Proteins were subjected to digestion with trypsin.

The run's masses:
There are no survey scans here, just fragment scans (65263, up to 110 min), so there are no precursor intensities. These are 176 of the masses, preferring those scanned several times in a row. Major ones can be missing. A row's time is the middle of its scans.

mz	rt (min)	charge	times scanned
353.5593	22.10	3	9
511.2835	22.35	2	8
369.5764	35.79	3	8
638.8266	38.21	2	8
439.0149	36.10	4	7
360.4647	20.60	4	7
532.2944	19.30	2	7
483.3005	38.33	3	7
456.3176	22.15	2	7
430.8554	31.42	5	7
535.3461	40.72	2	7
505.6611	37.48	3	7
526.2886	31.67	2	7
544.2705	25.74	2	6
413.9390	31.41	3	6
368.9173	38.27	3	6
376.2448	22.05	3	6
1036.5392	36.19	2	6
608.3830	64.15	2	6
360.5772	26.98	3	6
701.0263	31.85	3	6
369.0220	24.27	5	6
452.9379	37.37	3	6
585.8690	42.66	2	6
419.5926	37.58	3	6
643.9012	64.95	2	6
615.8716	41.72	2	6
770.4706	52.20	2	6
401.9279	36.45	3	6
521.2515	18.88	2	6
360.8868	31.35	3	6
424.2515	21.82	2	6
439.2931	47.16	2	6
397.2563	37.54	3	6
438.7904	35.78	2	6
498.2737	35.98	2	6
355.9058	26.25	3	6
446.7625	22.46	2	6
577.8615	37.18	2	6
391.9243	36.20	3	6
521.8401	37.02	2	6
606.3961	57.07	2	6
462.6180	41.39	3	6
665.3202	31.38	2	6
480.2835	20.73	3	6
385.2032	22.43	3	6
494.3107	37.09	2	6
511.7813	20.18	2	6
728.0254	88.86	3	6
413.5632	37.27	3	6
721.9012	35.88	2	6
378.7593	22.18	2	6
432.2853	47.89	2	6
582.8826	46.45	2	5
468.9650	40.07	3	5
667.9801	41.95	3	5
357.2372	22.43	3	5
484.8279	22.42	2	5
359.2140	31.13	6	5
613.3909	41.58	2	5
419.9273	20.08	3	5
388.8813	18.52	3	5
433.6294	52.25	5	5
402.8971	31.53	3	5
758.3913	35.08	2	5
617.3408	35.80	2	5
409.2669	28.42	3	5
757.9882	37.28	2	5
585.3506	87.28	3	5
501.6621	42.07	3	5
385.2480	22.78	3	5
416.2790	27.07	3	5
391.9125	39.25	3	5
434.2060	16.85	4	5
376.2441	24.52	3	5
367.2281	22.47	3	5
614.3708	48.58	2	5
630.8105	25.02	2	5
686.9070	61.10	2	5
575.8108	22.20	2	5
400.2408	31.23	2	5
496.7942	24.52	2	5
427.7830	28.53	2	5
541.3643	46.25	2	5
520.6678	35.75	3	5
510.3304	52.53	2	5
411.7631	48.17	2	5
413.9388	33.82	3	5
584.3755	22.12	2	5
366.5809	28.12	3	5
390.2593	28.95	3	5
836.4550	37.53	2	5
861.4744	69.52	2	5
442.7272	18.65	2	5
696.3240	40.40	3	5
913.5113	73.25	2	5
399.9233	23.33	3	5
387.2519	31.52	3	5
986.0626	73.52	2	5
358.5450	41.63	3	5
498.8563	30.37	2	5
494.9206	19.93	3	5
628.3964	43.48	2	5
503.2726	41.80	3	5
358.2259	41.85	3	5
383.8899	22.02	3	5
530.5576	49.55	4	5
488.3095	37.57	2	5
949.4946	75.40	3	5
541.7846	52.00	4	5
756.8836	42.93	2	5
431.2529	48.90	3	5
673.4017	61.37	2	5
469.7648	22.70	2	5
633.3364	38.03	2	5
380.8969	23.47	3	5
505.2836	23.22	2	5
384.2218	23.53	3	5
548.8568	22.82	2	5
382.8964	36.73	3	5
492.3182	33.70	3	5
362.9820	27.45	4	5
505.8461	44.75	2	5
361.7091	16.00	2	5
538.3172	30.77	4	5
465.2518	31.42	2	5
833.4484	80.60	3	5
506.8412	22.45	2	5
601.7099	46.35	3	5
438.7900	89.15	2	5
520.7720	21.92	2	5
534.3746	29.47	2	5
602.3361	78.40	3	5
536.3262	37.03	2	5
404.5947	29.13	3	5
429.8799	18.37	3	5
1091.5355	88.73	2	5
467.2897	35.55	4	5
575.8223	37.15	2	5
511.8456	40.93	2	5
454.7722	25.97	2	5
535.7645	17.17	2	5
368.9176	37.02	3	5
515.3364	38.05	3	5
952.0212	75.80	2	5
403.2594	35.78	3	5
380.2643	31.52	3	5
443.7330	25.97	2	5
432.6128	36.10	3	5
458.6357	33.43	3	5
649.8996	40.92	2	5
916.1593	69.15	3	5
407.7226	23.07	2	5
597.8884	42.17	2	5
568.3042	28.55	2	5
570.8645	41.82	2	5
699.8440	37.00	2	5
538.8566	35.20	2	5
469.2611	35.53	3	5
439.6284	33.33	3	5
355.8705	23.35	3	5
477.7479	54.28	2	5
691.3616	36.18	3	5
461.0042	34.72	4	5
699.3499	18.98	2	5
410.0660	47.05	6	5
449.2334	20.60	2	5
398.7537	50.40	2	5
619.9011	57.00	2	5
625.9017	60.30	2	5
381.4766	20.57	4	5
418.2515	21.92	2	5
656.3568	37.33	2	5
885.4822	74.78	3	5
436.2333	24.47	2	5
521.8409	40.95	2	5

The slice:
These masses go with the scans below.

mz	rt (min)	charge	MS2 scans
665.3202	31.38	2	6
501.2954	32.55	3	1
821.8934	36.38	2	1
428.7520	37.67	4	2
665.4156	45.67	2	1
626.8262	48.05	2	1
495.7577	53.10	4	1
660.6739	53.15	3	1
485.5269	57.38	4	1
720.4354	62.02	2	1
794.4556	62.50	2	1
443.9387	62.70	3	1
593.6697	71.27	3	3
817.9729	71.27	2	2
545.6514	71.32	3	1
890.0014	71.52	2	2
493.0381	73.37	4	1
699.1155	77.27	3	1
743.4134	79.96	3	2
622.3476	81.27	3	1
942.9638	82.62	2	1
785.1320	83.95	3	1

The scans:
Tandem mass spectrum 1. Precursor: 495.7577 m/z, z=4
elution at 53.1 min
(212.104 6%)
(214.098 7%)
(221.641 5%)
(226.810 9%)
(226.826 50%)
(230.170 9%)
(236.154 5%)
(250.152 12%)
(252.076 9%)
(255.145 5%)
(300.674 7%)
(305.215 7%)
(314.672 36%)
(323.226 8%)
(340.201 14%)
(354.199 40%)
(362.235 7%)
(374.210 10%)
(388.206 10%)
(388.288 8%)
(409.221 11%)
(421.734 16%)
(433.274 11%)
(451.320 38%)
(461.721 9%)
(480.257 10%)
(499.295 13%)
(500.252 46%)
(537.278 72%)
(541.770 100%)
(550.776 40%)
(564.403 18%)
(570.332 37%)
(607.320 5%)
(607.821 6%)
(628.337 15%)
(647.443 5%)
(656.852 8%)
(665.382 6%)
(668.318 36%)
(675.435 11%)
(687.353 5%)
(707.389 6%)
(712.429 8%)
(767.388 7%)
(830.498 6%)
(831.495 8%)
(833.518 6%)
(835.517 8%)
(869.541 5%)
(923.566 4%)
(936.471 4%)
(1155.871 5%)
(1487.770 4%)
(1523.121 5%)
Labelled peaks: 305.215 (tag ion), 354.199 (b3^2+), 409.221 (y3), 433.274 (b1), 480.257 (y4), 500.252 (b5^2+), 537.278 (y5), 541.770 (b6-H2O^2+), 550.776 (b6^2+), 570.332 (b2), 607.320 (b7^2+), 607.821 (b7^2+ isotope), 656.852 (b8^2+), 668.318 (y6), 707.389 (b3), 767.388 (y7)
Candidates:
1. [TMTpro]-QHHYETIVMGASFR [99%]

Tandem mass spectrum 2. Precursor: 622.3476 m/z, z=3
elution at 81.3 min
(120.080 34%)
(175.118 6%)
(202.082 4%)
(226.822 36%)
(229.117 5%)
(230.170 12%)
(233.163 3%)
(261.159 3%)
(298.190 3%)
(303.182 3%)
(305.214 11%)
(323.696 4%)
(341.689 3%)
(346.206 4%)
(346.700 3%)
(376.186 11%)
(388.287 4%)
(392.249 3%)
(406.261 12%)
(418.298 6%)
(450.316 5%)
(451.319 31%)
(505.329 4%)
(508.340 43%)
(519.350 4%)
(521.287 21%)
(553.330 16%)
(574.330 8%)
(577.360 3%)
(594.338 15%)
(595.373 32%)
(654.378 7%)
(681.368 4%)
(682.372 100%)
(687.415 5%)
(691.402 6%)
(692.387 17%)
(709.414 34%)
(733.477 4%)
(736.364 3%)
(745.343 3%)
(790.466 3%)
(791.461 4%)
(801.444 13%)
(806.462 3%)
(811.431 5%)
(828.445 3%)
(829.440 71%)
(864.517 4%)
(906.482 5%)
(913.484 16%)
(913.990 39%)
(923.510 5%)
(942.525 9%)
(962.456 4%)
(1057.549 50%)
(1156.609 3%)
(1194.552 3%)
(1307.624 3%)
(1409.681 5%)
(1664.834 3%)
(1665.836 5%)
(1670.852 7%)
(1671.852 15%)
Labelled peaks: 120.080 (F immonium), 202.082 (internal NS), 229.117 (internal LD), 233.163 (internal FL-CO), 261.159 (internal FL), 298.190 (y3^2+), 305.214 (tag ion), 346.206 (y4-H2O^2+), 346.700 (y4-NH3^2+), 376.186 (internal FLD), 406.261 (b1), 451.319 (y1), 508.340 (y2), 553.330 (b2), 577.360 (y3-H2O), 595.373 (y3), 654.378 (a3), 682.372 (b3), 691.402 (y4-H2O), 692.387 (y4-NH3), 709.414 (y4), 790.466 (y5-H2O), 791.461 (y5-NH3), 801.444 (a4), 811.431 (b4-H2O), 829.440 (b4), 906.482 (y6-NH3), 923.510 (y6), 942.525 (b5), 1057.549 (b6), 1156.609 (b7)
Candidates:
1. [TMTpro]-TFEFLDVNSGK[TMTpro] [99%]

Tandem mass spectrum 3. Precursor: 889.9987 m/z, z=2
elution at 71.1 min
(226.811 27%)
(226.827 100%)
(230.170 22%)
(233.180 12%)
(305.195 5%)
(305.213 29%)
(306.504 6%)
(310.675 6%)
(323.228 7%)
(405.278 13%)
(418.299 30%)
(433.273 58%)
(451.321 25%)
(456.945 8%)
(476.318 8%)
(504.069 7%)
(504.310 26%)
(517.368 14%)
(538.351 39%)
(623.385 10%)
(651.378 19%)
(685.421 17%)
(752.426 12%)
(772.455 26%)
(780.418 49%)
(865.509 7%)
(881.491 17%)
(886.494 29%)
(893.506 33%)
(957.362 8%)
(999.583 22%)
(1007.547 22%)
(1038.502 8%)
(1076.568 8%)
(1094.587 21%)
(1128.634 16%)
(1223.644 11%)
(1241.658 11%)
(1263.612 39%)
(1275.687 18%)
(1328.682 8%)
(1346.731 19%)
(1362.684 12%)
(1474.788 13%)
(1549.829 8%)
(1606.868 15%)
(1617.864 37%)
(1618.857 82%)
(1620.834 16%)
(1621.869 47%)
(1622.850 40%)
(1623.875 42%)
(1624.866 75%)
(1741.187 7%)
Labelled peaks: 305.213 (tag ion), 405.278 (a1), 433.273 (b1), 451.321 (y1), 476.318 (a2), 504.310 (b2), 538.351 (y2), 623.385 (a3), 651.378 (b3), 685.421 (y3), 752.426 (a4), 772.455 (y4), 780.418 (b4), 865.509 (a5), 881.491 (prec-NH3^2+), 886.494 (y5), 893.506 (b5), 999.583 (y6), 1007.547 (b6), 1076.568 (b7-H2O), 1094.587 (b7), 1128.634 (y7), 1223.644 (b8-H2O), 1241.658 (b8), 1275.687 (y8), 1328.682 (b9), 1346.731 (y9)
Candidates:
1. [TMTpro]-QAFELNSFSK[TMTpro] [99%]

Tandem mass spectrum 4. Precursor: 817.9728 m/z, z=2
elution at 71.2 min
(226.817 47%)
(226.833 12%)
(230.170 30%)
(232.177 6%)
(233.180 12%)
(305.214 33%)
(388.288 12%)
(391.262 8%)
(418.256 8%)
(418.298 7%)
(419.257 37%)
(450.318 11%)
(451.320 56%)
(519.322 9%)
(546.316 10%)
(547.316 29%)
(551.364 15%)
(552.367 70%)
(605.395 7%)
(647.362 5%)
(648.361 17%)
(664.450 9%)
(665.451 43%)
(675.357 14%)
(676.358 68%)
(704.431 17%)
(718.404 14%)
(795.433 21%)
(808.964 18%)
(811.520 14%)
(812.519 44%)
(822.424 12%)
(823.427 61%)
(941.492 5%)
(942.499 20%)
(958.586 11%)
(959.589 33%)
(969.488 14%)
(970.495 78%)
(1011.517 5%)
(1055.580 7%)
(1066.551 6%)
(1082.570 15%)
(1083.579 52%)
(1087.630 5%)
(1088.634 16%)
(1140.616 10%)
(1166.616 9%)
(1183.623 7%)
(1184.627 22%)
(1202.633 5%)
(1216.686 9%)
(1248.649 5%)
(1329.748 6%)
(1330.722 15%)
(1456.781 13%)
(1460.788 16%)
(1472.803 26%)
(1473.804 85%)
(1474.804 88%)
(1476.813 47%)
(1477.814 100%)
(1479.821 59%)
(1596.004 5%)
Labelled peaks: 305.214 (tag ion), 391.262 (a1), 419.257 (b1), 451.320 (y1), 519.322 (a2), 547.316 (b2), 552.367 (y2), 648.361 (a3), 665.451 (y3), 676.358 (b3), 795.433 (a4), 808.964 (prec-H2O^2+), 812.519 (y4), 823.427 (b4), 942.499 (a5), 959.589 (y5), 970.495 (b5), 1055.580 (a6), 1066.551 (b6-NH3), 1083.579 (b6), 1088.634 (y6), 1166.616 (b7-H2O), 1184.627 (b7), 1216.686 (y7)
Candidates:
1. [TMTpro]-NQEFFLTK[TMTpro] [99%]

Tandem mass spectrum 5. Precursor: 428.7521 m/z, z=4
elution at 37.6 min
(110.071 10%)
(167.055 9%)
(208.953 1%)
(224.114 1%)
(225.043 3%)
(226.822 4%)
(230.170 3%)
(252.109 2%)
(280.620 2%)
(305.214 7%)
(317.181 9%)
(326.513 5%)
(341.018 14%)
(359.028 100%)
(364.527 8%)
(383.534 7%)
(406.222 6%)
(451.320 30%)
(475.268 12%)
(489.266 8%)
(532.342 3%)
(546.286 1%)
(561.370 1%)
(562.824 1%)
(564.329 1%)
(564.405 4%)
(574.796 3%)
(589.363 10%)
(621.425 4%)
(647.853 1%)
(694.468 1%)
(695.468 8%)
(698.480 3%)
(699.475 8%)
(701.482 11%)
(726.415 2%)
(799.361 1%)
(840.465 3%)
Labelled peaks: 110.071 (H immonium), 252.109 (internal GGH), 305.214 (tag ion), 326.513 (b8^3+), 364.527 (b9^3+), 383.534 (b10^3+), 451.320 (y1), 489.266 (b8^2+), 532.342 (b3), 546.286 (b9^2+), 561.370 (a4), 564.405 (y2), 574.796 (b10^2+), 589.363 (b4), 621.425 (y3), 647.853 (y11^2+), 726.415 (b5), 840.465 (b7)
Candidates:
1. [TMTpro]-LGGGHGGHNGLK[TMTpro] [99%]

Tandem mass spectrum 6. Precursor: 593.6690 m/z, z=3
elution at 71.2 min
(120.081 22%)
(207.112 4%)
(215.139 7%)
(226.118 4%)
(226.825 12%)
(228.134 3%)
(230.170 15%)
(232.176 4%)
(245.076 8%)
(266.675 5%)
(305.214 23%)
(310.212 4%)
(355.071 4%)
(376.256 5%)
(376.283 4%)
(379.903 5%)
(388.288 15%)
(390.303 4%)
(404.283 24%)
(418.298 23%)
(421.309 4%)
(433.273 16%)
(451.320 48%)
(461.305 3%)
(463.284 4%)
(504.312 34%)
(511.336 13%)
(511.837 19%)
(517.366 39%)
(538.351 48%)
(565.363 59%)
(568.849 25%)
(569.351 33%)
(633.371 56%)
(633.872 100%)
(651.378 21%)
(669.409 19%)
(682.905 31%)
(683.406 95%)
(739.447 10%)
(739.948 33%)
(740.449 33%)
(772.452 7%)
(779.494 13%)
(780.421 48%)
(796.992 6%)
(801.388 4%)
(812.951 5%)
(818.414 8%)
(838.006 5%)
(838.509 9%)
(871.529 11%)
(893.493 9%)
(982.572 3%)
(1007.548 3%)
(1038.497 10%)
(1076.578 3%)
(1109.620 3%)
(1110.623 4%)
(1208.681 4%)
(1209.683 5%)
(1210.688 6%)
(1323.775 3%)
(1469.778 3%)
The same neutral mass as scan 3, in a different charge state and at about the same time. Shared peaks include scan 3's b1, b2, b3, b4, b6, y1, y2 and y4.
Labelled peaks: 120.081 (F immonium), 305.214 (tag ion), 433.273 (b1), 451.320 (y1), 504.312 (b2), 538.351 (y2), 633.371 (b3-H2O), 651.378 (b3), 772.452 (y4), 780.421 (b4), 1007.548 (b6), 1076.578 (b7-H2O)
Candidates:
1. [TMTpro]-QAFELNSFSK[TMTpro] [99%]

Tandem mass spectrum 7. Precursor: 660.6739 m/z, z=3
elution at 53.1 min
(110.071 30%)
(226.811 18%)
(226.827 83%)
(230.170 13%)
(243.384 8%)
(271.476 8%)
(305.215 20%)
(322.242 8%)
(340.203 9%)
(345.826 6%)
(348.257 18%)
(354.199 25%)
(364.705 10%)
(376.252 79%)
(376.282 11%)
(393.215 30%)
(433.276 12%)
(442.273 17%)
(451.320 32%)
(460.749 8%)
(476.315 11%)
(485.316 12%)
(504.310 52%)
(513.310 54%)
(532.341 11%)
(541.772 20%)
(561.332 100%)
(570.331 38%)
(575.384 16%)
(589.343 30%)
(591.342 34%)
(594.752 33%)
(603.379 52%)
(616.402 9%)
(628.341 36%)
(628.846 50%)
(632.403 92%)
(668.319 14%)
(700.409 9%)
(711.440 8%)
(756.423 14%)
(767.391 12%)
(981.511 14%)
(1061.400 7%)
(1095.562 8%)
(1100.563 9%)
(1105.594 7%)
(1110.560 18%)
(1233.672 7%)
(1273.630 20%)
Same neutral mass as scan 1, in a different charge state and at about the same time. The peaks in common include that scan's b1, b2, b3^2+, y6 and y7.
Labelled peaks: 110.071 (H immonium), 305.215 (tag ion), 354.199 (b3^2+), 433.276 (b1), 541.772 (b6-H2O^2+), 570.331 (b2), 668.319 (y6), 767.391 (y7), 981.511 (y9), 1100.563 (b6), 1110.560 (y10), 1273.630 (y11)
Candidates:
1. [TMTpro]-QHHYETIVMGASFR [99%]

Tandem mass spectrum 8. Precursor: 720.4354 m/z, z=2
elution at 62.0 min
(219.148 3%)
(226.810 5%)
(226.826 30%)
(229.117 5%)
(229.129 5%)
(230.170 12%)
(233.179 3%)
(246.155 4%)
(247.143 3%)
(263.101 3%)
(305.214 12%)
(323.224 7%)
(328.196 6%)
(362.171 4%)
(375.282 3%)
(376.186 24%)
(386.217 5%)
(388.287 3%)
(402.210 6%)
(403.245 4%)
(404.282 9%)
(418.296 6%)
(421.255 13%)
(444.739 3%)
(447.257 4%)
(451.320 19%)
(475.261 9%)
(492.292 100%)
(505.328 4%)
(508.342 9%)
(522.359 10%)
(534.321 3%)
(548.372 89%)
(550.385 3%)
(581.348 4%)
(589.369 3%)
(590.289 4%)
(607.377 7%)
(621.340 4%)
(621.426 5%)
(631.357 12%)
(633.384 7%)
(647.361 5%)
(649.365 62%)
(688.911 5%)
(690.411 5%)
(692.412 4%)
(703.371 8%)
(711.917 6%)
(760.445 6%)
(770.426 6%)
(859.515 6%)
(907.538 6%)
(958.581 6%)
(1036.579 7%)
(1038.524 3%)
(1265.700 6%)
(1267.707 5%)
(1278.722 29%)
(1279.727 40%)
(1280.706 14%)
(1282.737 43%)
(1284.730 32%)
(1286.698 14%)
Labelled peaks: 305.214 (tag ion), 404.282 (b1), 505.328 (a2), 581.348 (y5), 633.384 (b9^2+), 647.361 (b3), 711.917 (prec-NH3^2+), 760.445 (b4), 859.515 (b5), 907.538 (y8), 958.581 (b6), 1036.579 (y9)
Candidates:
1. [TMTpro]-VENIVVLGHR [90%]

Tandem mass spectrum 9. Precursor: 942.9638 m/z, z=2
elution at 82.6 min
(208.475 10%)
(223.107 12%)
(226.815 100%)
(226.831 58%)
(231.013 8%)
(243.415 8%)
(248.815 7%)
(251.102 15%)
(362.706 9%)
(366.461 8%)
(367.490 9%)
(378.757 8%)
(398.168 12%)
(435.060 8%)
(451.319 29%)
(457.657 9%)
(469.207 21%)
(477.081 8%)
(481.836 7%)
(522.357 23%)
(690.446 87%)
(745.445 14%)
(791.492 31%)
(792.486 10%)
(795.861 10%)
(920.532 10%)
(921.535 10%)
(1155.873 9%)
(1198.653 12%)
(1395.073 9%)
Labelled peaks: 223.107 (a2), 251.102 (b2), 398.168 (b3), 451.319 (y1), 469.207 (b4), 522.357 (y2), 690.446 (y4), 791.492 (y5), 920.532 (y6), 921.535 (y6 isotope), 1198.653 (y8)
Candidates:
1. SYFAMSMFETPAAK[TMTpro] [99%]

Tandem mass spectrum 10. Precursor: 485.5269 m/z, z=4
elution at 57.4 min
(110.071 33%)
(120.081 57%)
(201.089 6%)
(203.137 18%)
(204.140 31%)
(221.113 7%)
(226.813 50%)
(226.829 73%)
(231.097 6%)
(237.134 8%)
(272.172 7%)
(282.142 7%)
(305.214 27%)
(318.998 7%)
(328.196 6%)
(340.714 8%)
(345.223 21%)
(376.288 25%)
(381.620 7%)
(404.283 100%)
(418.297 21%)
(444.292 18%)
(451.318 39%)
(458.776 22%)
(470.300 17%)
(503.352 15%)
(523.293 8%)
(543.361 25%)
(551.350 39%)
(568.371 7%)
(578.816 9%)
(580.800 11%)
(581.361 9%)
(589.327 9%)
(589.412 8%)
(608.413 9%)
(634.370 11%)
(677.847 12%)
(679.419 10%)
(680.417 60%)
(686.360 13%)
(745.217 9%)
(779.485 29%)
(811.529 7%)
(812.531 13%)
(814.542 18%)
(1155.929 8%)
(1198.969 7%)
Labelled peaks: 110.071 (H immonium), 120.081 (F immonium), 231.097 (internal TE), 237.134 (internal HV), 305.214 (tag ion), 328.196 (y3-NH3), 340.714 (y6^2+), 345.223 (y3), 376.288 (a1), 404.283 (b1), 444.292 (y4), 458.776 (y8^2+), 523.293 (y9^2+), 543.361 (y5), 551.350 (b2), 580.800 (b7^2+), 680.417 (y6), 686.360 (y12-NH3^2+), 779.485 (y7)
Candidates:
1. [TMTpro]-VFQNTEHVHVVGLR [99%]

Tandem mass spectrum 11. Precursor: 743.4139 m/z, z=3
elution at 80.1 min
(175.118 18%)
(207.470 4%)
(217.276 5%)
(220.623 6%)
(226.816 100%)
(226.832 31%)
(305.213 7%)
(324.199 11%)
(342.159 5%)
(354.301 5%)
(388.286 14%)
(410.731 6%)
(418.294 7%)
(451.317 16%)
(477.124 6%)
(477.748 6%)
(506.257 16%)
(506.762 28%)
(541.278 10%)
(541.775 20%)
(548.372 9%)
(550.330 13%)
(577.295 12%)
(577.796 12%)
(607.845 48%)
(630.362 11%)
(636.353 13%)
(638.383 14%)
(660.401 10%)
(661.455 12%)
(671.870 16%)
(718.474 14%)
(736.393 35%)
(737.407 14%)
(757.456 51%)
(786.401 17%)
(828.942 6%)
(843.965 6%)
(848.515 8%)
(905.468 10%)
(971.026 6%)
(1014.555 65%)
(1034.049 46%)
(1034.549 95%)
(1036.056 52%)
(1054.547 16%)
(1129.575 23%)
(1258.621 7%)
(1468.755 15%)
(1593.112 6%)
Labelled peaks: 175.118 (y1), 305.213 (tag ion), 324.199 (b2^2+), 550.330 (b6^2+), 607.845 (b7^2+), 630.362 (b2-NH3), 636.353 (b8^2+), 660.401 (y6), 671.870 (b9^2+), 736.393 (b10^2+), 737.407 (prec-H2O^3+), 757.456 (y7), 905.468 (b14-H2O^2+), 971.026 (b15^2+), 1014.555 (y10), 1129.575 (y11), 1258.621 (y12), 1468.755 (y14)
Candidates:
1. [TMTpro]-WRLPIEN[Deamidated]GAEPSATLIR [99%]

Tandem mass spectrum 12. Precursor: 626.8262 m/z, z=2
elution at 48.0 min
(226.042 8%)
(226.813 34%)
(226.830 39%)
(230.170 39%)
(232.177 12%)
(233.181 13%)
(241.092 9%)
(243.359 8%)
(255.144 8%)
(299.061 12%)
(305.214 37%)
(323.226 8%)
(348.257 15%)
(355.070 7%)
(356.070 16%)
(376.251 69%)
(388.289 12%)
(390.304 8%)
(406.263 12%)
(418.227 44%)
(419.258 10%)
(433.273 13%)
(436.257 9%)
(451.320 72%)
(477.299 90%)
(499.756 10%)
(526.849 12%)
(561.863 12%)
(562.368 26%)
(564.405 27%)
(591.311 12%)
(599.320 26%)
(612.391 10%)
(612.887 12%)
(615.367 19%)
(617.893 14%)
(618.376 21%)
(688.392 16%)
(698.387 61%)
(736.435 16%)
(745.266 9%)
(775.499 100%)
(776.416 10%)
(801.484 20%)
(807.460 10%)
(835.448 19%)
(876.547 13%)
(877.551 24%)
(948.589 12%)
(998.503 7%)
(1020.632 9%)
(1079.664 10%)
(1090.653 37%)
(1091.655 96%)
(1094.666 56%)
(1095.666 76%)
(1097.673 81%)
Labelled peaks: 255.144 (y2), 305.214 (tag ion), 418.227 (b4^2+), 436.257 (b1), 499.756 (b5^2+), 599.320 (b2), 698.387 (b3), 835.448 (b4), 998.503 (b5)
Candidates:
1. [TMTpro]-MYVHYVH [90%]

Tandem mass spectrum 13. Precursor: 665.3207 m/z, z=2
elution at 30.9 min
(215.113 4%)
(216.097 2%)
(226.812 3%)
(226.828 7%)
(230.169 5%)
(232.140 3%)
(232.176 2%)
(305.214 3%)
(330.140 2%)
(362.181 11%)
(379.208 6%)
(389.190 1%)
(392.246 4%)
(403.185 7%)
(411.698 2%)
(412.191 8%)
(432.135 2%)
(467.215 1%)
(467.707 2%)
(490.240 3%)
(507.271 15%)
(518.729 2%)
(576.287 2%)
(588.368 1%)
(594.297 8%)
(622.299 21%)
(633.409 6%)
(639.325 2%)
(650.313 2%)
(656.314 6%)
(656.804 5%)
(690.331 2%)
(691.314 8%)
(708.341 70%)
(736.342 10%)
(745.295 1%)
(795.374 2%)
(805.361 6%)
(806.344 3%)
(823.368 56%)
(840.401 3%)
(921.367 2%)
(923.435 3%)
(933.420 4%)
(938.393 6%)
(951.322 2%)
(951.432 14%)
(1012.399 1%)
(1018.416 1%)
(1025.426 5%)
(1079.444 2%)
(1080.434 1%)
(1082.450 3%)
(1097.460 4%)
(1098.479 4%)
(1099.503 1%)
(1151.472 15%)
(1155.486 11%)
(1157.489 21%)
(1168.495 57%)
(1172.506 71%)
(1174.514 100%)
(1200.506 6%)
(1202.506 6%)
Labelled peaks: 215.113 (y2-NH3), 216.097 (internal SQ), 232.140 (y2), 305.214 (tag ion), 330.140 (internal NSQ), 362.181 (y3-NH3), 379.208 (y3), 392.246 (b1), 403.185 (y7-H2O^2+), 412.191 (y7^2+), 432.135 (internal DDNS), 490.240 (y4-NH3), 507.271 (b2), 576.287 (y5-H2O), 594.297 (y5), 622.299 (b3), 656.314 (prec-H2O^2+), 656.804 (prec-NH3^2+), 690.331 (y6-H2O), 691.314 (y6-NH3), 708.341 (y6), 736.342 (b4), 795.374 (a5), 805.361 (b5-H2O), 806.344 (b5-NH3), 823.368 (b5), 921.367 (y8-NH3), 923.435 (a6), 933.420 (b6-H2O), 938.393 (y8), 951.432 (b6)
Candidates:
1. [TMTpro]-SDDNSQFGR [99%]

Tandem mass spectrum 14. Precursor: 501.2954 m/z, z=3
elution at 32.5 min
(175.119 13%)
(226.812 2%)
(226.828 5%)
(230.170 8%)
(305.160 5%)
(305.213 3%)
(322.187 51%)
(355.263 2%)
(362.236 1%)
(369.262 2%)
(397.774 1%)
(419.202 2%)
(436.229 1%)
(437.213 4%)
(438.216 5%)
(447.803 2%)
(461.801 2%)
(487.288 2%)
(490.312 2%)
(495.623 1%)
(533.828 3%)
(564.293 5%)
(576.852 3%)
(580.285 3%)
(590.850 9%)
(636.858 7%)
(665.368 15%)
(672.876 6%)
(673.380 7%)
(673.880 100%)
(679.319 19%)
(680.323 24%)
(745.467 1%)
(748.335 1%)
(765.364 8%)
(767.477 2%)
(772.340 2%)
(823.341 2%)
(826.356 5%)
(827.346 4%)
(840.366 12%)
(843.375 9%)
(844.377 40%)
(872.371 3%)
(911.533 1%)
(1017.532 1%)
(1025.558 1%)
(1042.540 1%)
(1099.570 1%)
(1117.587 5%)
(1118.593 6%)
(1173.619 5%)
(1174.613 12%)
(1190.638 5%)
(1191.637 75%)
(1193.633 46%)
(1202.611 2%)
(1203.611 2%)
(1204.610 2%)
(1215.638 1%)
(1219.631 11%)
Labelled peaks: 175.119 (y1), 305.160 (y2-NH3), 305.213 (tag ion), 322.187 (y2), 369.262 (b1^2+), 397.774 (b2^2+), 419.202 (y3-NH3), 436.229 (y3), 461.801 (b3^2+), 490.312 (b4^2+), 495.623 (prec-NH3^3+), 533.828 (b5^2+), 580.285 (y5), 590.850 (b6^2+), 748.335 (y7-NH3), 765.364 (y7)
Candidates:
1. [TMTpro]-K[TMTpro]GQGSNFR [99%]

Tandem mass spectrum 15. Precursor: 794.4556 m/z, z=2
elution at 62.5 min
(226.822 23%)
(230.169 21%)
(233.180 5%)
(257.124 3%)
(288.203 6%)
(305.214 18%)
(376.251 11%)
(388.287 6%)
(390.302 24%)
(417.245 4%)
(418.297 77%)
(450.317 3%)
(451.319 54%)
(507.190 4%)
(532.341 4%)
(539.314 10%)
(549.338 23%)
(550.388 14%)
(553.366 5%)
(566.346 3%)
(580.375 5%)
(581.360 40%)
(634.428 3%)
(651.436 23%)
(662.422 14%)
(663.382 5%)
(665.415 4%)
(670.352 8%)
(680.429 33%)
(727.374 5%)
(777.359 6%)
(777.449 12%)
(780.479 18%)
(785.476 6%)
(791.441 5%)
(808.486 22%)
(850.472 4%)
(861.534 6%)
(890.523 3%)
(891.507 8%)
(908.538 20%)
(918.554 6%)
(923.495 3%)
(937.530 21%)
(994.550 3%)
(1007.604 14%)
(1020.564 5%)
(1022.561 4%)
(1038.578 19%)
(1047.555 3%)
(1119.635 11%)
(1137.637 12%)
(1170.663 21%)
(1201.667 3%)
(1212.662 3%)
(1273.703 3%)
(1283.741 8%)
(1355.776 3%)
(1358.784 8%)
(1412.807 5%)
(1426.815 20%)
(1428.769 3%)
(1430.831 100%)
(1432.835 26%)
Labelled peaks: 305.214 (tag ion), 376.251 (b1), 451.319 (y1), 539.314 (b2), 566.346 (y2), 665.415 (y3), 670.352 (b3), 727.374 (b4), 861.534 (y5), 918.554 (y6), 923.495 (b6), 1022.561 (b7), 1212.662 (y8)
Candidates:
1. [TMTpro]-AYMGPVVDK[TMTpro] [90%]
Likely also present: [TMTpro]-LYVQETVK[TMTpro]/2 at m/z 794.48, with 550.388 (y2), 581.360 (b2), 651.436 (y3), 680.429 (b3), 780.479 (y4), 808.486 (b4), 908.538 (y5), 937.530 (b5), 1007.604 (y6), 1038.578 (b6), 1137.637 (b7), 1170.663 (y7)

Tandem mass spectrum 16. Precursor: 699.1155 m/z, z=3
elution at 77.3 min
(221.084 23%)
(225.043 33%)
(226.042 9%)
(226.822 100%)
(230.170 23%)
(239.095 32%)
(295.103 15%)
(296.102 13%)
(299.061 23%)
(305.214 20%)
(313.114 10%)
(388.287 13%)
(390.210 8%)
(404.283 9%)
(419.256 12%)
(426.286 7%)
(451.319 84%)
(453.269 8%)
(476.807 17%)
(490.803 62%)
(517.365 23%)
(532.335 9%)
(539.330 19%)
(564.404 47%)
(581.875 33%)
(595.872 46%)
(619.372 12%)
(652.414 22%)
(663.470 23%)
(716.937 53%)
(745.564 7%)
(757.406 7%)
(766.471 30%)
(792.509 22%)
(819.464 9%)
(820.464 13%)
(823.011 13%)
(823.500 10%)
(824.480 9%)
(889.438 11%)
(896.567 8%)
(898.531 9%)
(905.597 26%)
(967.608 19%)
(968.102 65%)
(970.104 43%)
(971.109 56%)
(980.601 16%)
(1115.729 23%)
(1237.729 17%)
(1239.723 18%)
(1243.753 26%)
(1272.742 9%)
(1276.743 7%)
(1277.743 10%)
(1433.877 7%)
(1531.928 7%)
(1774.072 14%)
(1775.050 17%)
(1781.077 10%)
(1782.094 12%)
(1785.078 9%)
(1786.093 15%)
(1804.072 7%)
Labelled peaks: 305.214 (tag ion), 419.256 (b1), 426.286 (b2^2+), 451.319 (y1), 453.269 (internal EPIL), 490.803 (b3^2+), 539.330 (b4^2+), 564.404 (y2), 595.872 (b5^2+), 652.414 (b6^2+), 663.470 (y3), 716.937 (b7^2+), 766.471 (b8^2+), 792.509 (y4), 823.011 (b9^2+), 905.597 (y5), 980.601 (b3), 1115.729 (y7), 1531.928 (b8)
Candidates:
1. [TMTpro]-NK[TMTpro]EPILEVLK[TMTpro] [99%]

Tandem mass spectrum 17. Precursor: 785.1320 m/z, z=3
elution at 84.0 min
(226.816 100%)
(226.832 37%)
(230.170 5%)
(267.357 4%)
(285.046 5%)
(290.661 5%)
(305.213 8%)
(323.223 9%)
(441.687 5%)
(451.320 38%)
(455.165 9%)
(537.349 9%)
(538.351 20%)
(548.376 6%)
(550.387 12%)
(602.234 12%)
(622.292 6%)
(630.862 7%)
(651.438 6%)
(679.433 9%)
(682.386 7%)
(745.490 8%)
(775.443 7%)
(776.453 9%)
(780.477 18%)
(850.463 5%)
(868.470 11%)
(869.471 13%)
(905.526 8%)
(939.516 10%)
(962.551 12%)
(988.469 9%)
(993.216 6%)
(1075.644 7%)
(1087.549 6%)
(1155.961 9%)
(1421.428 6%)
Labelled peaks: 305.213 (tag ion), 451.320 (y1), 550.387 (y2), 679.433 (y3), 780.477 (y4), 905.526 (b6), 962.551 (b7), 1075.644 (b8)
Candidates:
1. [TMTpro]-EALSSIGIQGLTVTEVK[TMTpro] [90%]

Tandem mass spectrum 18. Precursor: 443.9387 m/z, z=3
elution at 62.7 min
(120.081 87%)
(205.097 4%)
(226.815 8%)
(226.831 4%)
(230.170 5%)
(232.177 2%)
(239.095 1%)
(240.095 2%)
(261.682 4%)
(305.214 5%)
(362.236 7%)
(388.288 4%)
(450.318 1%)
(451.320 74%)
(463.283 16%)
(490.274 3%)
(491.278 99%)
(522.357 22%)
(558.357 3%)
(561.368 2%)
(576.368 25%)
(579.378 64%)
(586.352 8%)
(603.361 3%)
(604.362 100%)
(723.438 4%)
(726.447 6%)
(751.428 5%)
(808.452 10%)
Labelled peaks: 120.081 (F immonium), 205.097 (internal FG), 261.682 (y2^2+), 305.214 (tag ion), 362.236 (b1), 451.320 (y1), 463.283 (a2), 491.278 (b2), 522.357 (y2), 561.368 (y3-H2O), 576.368 (a3), 579.378 (y3), 586.352 (b3-H2O), 604.362 (b3), 723.438 (a4), 726.447 (y4), 751.428 (b4), 808.452 (b5)
Candidates:
1. [TMTpro]-GELFGAK[TMTpro] [99%]

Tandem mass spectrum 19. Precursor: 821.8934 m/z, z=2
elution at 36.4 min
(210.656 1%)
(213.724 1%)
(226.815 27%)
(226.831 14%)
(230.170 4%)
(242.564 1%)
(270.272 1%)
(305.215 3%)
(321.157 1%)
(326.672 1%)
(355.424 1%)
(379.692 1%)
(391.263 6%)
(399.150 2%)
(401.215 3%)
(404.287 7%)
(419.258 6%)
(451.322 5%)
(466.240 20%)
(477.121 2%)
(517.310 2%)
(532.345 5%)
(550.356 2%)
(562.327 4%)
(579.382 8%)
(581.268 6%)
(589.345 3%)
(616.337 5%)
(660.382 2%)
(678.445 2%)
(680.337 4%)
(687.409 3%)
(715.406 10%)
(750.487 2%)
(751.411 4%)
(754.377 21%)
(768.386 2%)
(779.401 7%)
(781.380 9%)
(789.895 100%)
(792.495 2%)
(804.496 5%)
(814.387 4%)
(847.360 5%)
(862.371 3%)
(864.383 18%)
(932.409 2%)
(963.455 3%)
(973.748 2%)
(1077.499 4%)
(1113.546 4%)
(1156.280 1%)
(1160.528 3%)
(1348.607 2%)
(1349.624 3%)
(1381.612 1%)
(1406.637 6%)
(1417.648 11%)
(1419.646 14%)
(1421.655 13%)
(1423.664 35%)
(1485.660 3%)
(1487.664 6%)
Labelled peaks: 305.215 (tag ion), 321.157 (y2-NH3), 391.263 (a1), 419.258 (b1), 466.240 (y3), 581.268 (y4), 616.337 (b3-CH4SO), 680.337 (b3), 715.406 (b4-CH4SO), 751.411 (a4), 779.401 (b4), 789.895 (prec-CH4SO^2+), 847.360 (y7-NH3), 864.383 (y7), 963.455 (y8), 1077.499 (y9), 1113.546 (b8-CH4SO), 1160.528 (b8-NH3)
Candidates:
1. [TMTpro]-NM[Oxidation]NVPGEDQYR [99%]

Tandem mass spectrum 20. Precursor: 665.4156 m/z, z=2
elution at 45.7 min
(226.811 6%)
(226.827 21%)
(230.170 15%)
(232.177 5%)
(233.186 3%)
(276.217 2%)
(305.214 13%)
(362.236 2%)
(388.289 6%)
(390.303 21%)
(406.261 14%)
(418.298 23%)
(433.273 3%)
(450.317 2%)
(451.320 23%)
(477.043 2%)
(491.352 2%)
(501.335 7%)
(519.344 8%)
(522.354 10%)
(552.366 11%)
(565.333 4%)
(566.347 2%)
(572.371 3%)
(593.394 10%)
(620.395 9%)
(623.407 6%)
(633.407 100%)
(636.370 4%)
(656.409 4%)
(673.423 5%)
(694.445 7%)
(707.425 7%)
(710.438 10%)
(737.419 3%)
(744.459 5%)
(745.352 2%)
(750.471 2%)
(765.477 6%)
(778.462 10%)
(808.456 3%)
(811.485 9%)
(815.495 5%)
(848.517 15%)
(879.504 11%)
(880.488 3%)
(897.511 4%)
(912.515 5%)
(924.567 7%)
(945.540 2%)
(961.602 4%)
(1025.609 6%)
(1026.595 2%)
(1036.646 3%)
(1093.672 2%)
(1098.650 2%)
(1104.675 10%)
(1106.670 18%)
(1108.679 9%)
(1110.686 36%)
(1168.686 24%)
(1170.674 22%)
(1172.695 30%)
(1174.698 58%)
Labelled peaks: 305.214 (tag ion), 406.261 (b1), 451.320 (y1), 491.352 (a2), 501.335 (b2-H2O), 519.344 (b2), 552.366 (y2), 620.395 (b3), 623.407 (y3), 656.409 (prec-H2O^2+), 707.425 (b4), 710.438 (y4), 750.471 (a5), 778.462 (b5), 811.485 (y5), 879.504 (b6), 924.567 (y6)
Candidates:
1. [TMTpro]-TLTSATK[TMTpro] [99%]
Likely also present: [TMTpro]-IM[Oxidation]ATAAK[TMTpro]/2 at m/z 665.41, with 522.354 (y2), 565.333 (b2), 593.394 (y3), 636.370 (b3), 694.445 (y4), 737.419 (b4), 765.477 (y5), 808.456 (b5), 912.515 (y6)

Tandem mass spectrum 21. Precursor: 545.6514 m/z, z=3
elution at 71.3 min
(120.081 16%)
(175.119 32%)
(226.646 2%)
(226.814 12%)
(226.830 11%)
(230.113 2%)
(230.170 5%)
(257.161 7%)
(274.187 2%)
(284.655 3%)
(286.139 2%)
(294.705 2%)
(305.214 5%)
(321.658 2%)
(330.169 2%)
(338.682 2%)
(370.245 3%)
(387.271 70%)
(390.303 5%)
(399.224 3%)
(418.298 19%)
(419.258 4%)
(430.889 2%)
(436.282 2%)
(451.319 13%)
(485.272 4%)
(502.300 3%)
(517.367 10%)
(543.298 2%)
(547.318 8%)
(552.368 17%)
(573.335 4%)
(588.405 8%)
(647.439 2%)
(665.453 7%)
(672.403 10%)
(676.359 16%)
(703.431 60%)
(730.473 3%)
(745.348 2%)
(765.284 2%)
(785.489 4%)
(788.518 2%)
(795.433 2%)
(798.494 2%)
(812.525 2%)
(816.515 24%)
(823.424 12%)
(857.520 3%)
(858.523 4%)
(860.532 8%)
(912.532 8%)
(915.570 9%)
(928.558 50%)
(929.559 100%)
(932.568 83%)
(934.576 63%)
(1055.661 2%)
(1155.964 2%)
Same neutral mass as scan 4, at another charge and at about the same time. Recurring here: scan 4's b1, b2, b3, b4, y1, y2, y3 and y4.
Labelled peaks: 120.081 (F immonium), 305.214 (tag ion), 419.258 (b1), 451.319 (y1), 547.318 (b2), 552.368 (y2), 647.439 (y3-H2O), 665.453 (y3), 676.359 (b3), 795.433 (a4), 812.525 (y4), 823.424 (b4)
Candidates:
1. [TMTpro]-NQEFFLTK[TMTpro] [90%]
Likely also present: [TMTpro]-LVADLVR/2 at m/z 545.35, with 175.119 (y1), 274.187 (y2), 387.271 (y3), 502.300 (y4), 517.367 (b2), 573.335 (y5), 588.405 (b3), 672.403 (y6), 703.431 (b4), 816.515 (b5)

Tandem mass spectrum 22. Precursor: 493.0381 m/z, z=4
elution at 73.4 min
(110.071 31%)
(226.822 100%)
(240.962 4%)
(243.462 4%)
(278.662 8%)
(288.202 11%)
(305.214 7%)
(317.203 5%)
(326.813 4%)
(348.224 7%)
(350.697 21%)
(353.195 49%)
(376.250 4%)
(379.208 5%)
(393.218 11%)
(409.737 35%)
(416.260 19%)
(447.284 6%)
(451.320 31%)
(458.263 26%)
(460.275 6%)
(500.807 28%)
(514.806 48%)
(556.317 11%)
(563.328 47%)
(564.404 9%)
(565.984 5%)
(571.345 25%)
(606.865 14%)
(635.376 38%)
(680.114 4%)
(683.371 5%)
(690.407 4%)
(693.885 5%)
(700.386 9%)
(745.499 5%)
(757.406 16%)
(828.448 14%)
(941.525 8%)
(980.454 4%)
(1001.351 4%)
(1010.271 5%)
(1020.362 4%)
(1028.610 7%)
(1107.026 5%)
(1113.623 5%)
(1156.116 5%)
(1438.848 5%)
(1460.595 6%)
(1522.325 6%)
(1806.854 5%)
Labelled peaks: 110.071 (H immonium), 305.214 (tag ion), 350.697 (y5^2+), 353.195 (b3^2+), 379.208 (y6^2+), 409.737 (b4^2+), 416.260 (y3), 458.263 (b5^2+), 514.806 (b6^2+), 556.317 (b12^3+), 563.328 (y4), 571.345 (b7^2+), 606.865 (b8^2+), 635.376 (b9^2+), 700.386 (y5), 757.406 (y6), 828.448 (y7), 941.525 (y8), 1028.610 (b6)
Candidates:
1. [TMTpro]-REDIPLLAGHFLQR [99%]

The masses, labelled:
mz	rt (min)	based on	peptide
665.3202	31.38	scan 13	[TMTpro]-SDDNSQFGR
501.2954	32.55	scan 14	[TMTpro]-K[TMTpro]GQGSNFR
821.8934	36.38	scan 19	[TMTpro]-NM[Oxidation]NVPGEDQYR
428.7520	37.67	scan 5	[TMTpro]-LGGGHGGHNGLK[TMTpro]
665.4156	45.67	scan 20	[TMTpro]-TLTSATK[TMTpro]
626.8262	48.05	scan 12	[TMTpro]-MYVHYVH
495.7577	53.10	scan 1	[TMTpro]-QHHYETIVMGASFR
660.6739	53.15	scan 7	[TMTpro]-QHHYETIVMGASFR
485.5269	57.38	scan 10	[TMTpro]-VFQNTEHVHVVGLR
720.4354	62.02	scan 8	[TMTpro]-VENIVVLGHR
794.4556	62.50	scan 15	[TMTpro]-AYMGPVVDK[TMTpro]
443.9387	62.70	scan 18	[TMTpro]-GELFGAK[TMTpro]
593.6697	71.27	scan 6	[TMTpro]-QAFELNSFSK[TMTpro]
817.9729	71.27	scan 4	[TMTpro]-NQEFFLTK[TMTpro]
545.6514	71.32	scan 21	[TMTpro]-NQEFFLTK[TMTpro]
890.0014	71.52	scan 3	[TMTpro]-QAFELNSFSK[TMTpro]
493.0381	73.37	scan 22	[TMTpro]-REDIPLLAGHFLQR
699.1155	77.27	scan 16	[TMTpro]-NK[TMTpro]EPILEVLK[TMTpro]
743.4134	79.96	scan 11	[TMTpro]-WRLPIEN[Deamidated]GAEPSATLIR
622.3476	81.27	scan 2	[TMTpro]-TFEFLDVNSGK[TMTpro]
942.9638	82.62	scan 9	SYFAMSMFETPAAK[TMTpro]
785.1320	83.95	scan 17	[TMTpro]-EALSSIGIQGLTVTEVK[TMTpro]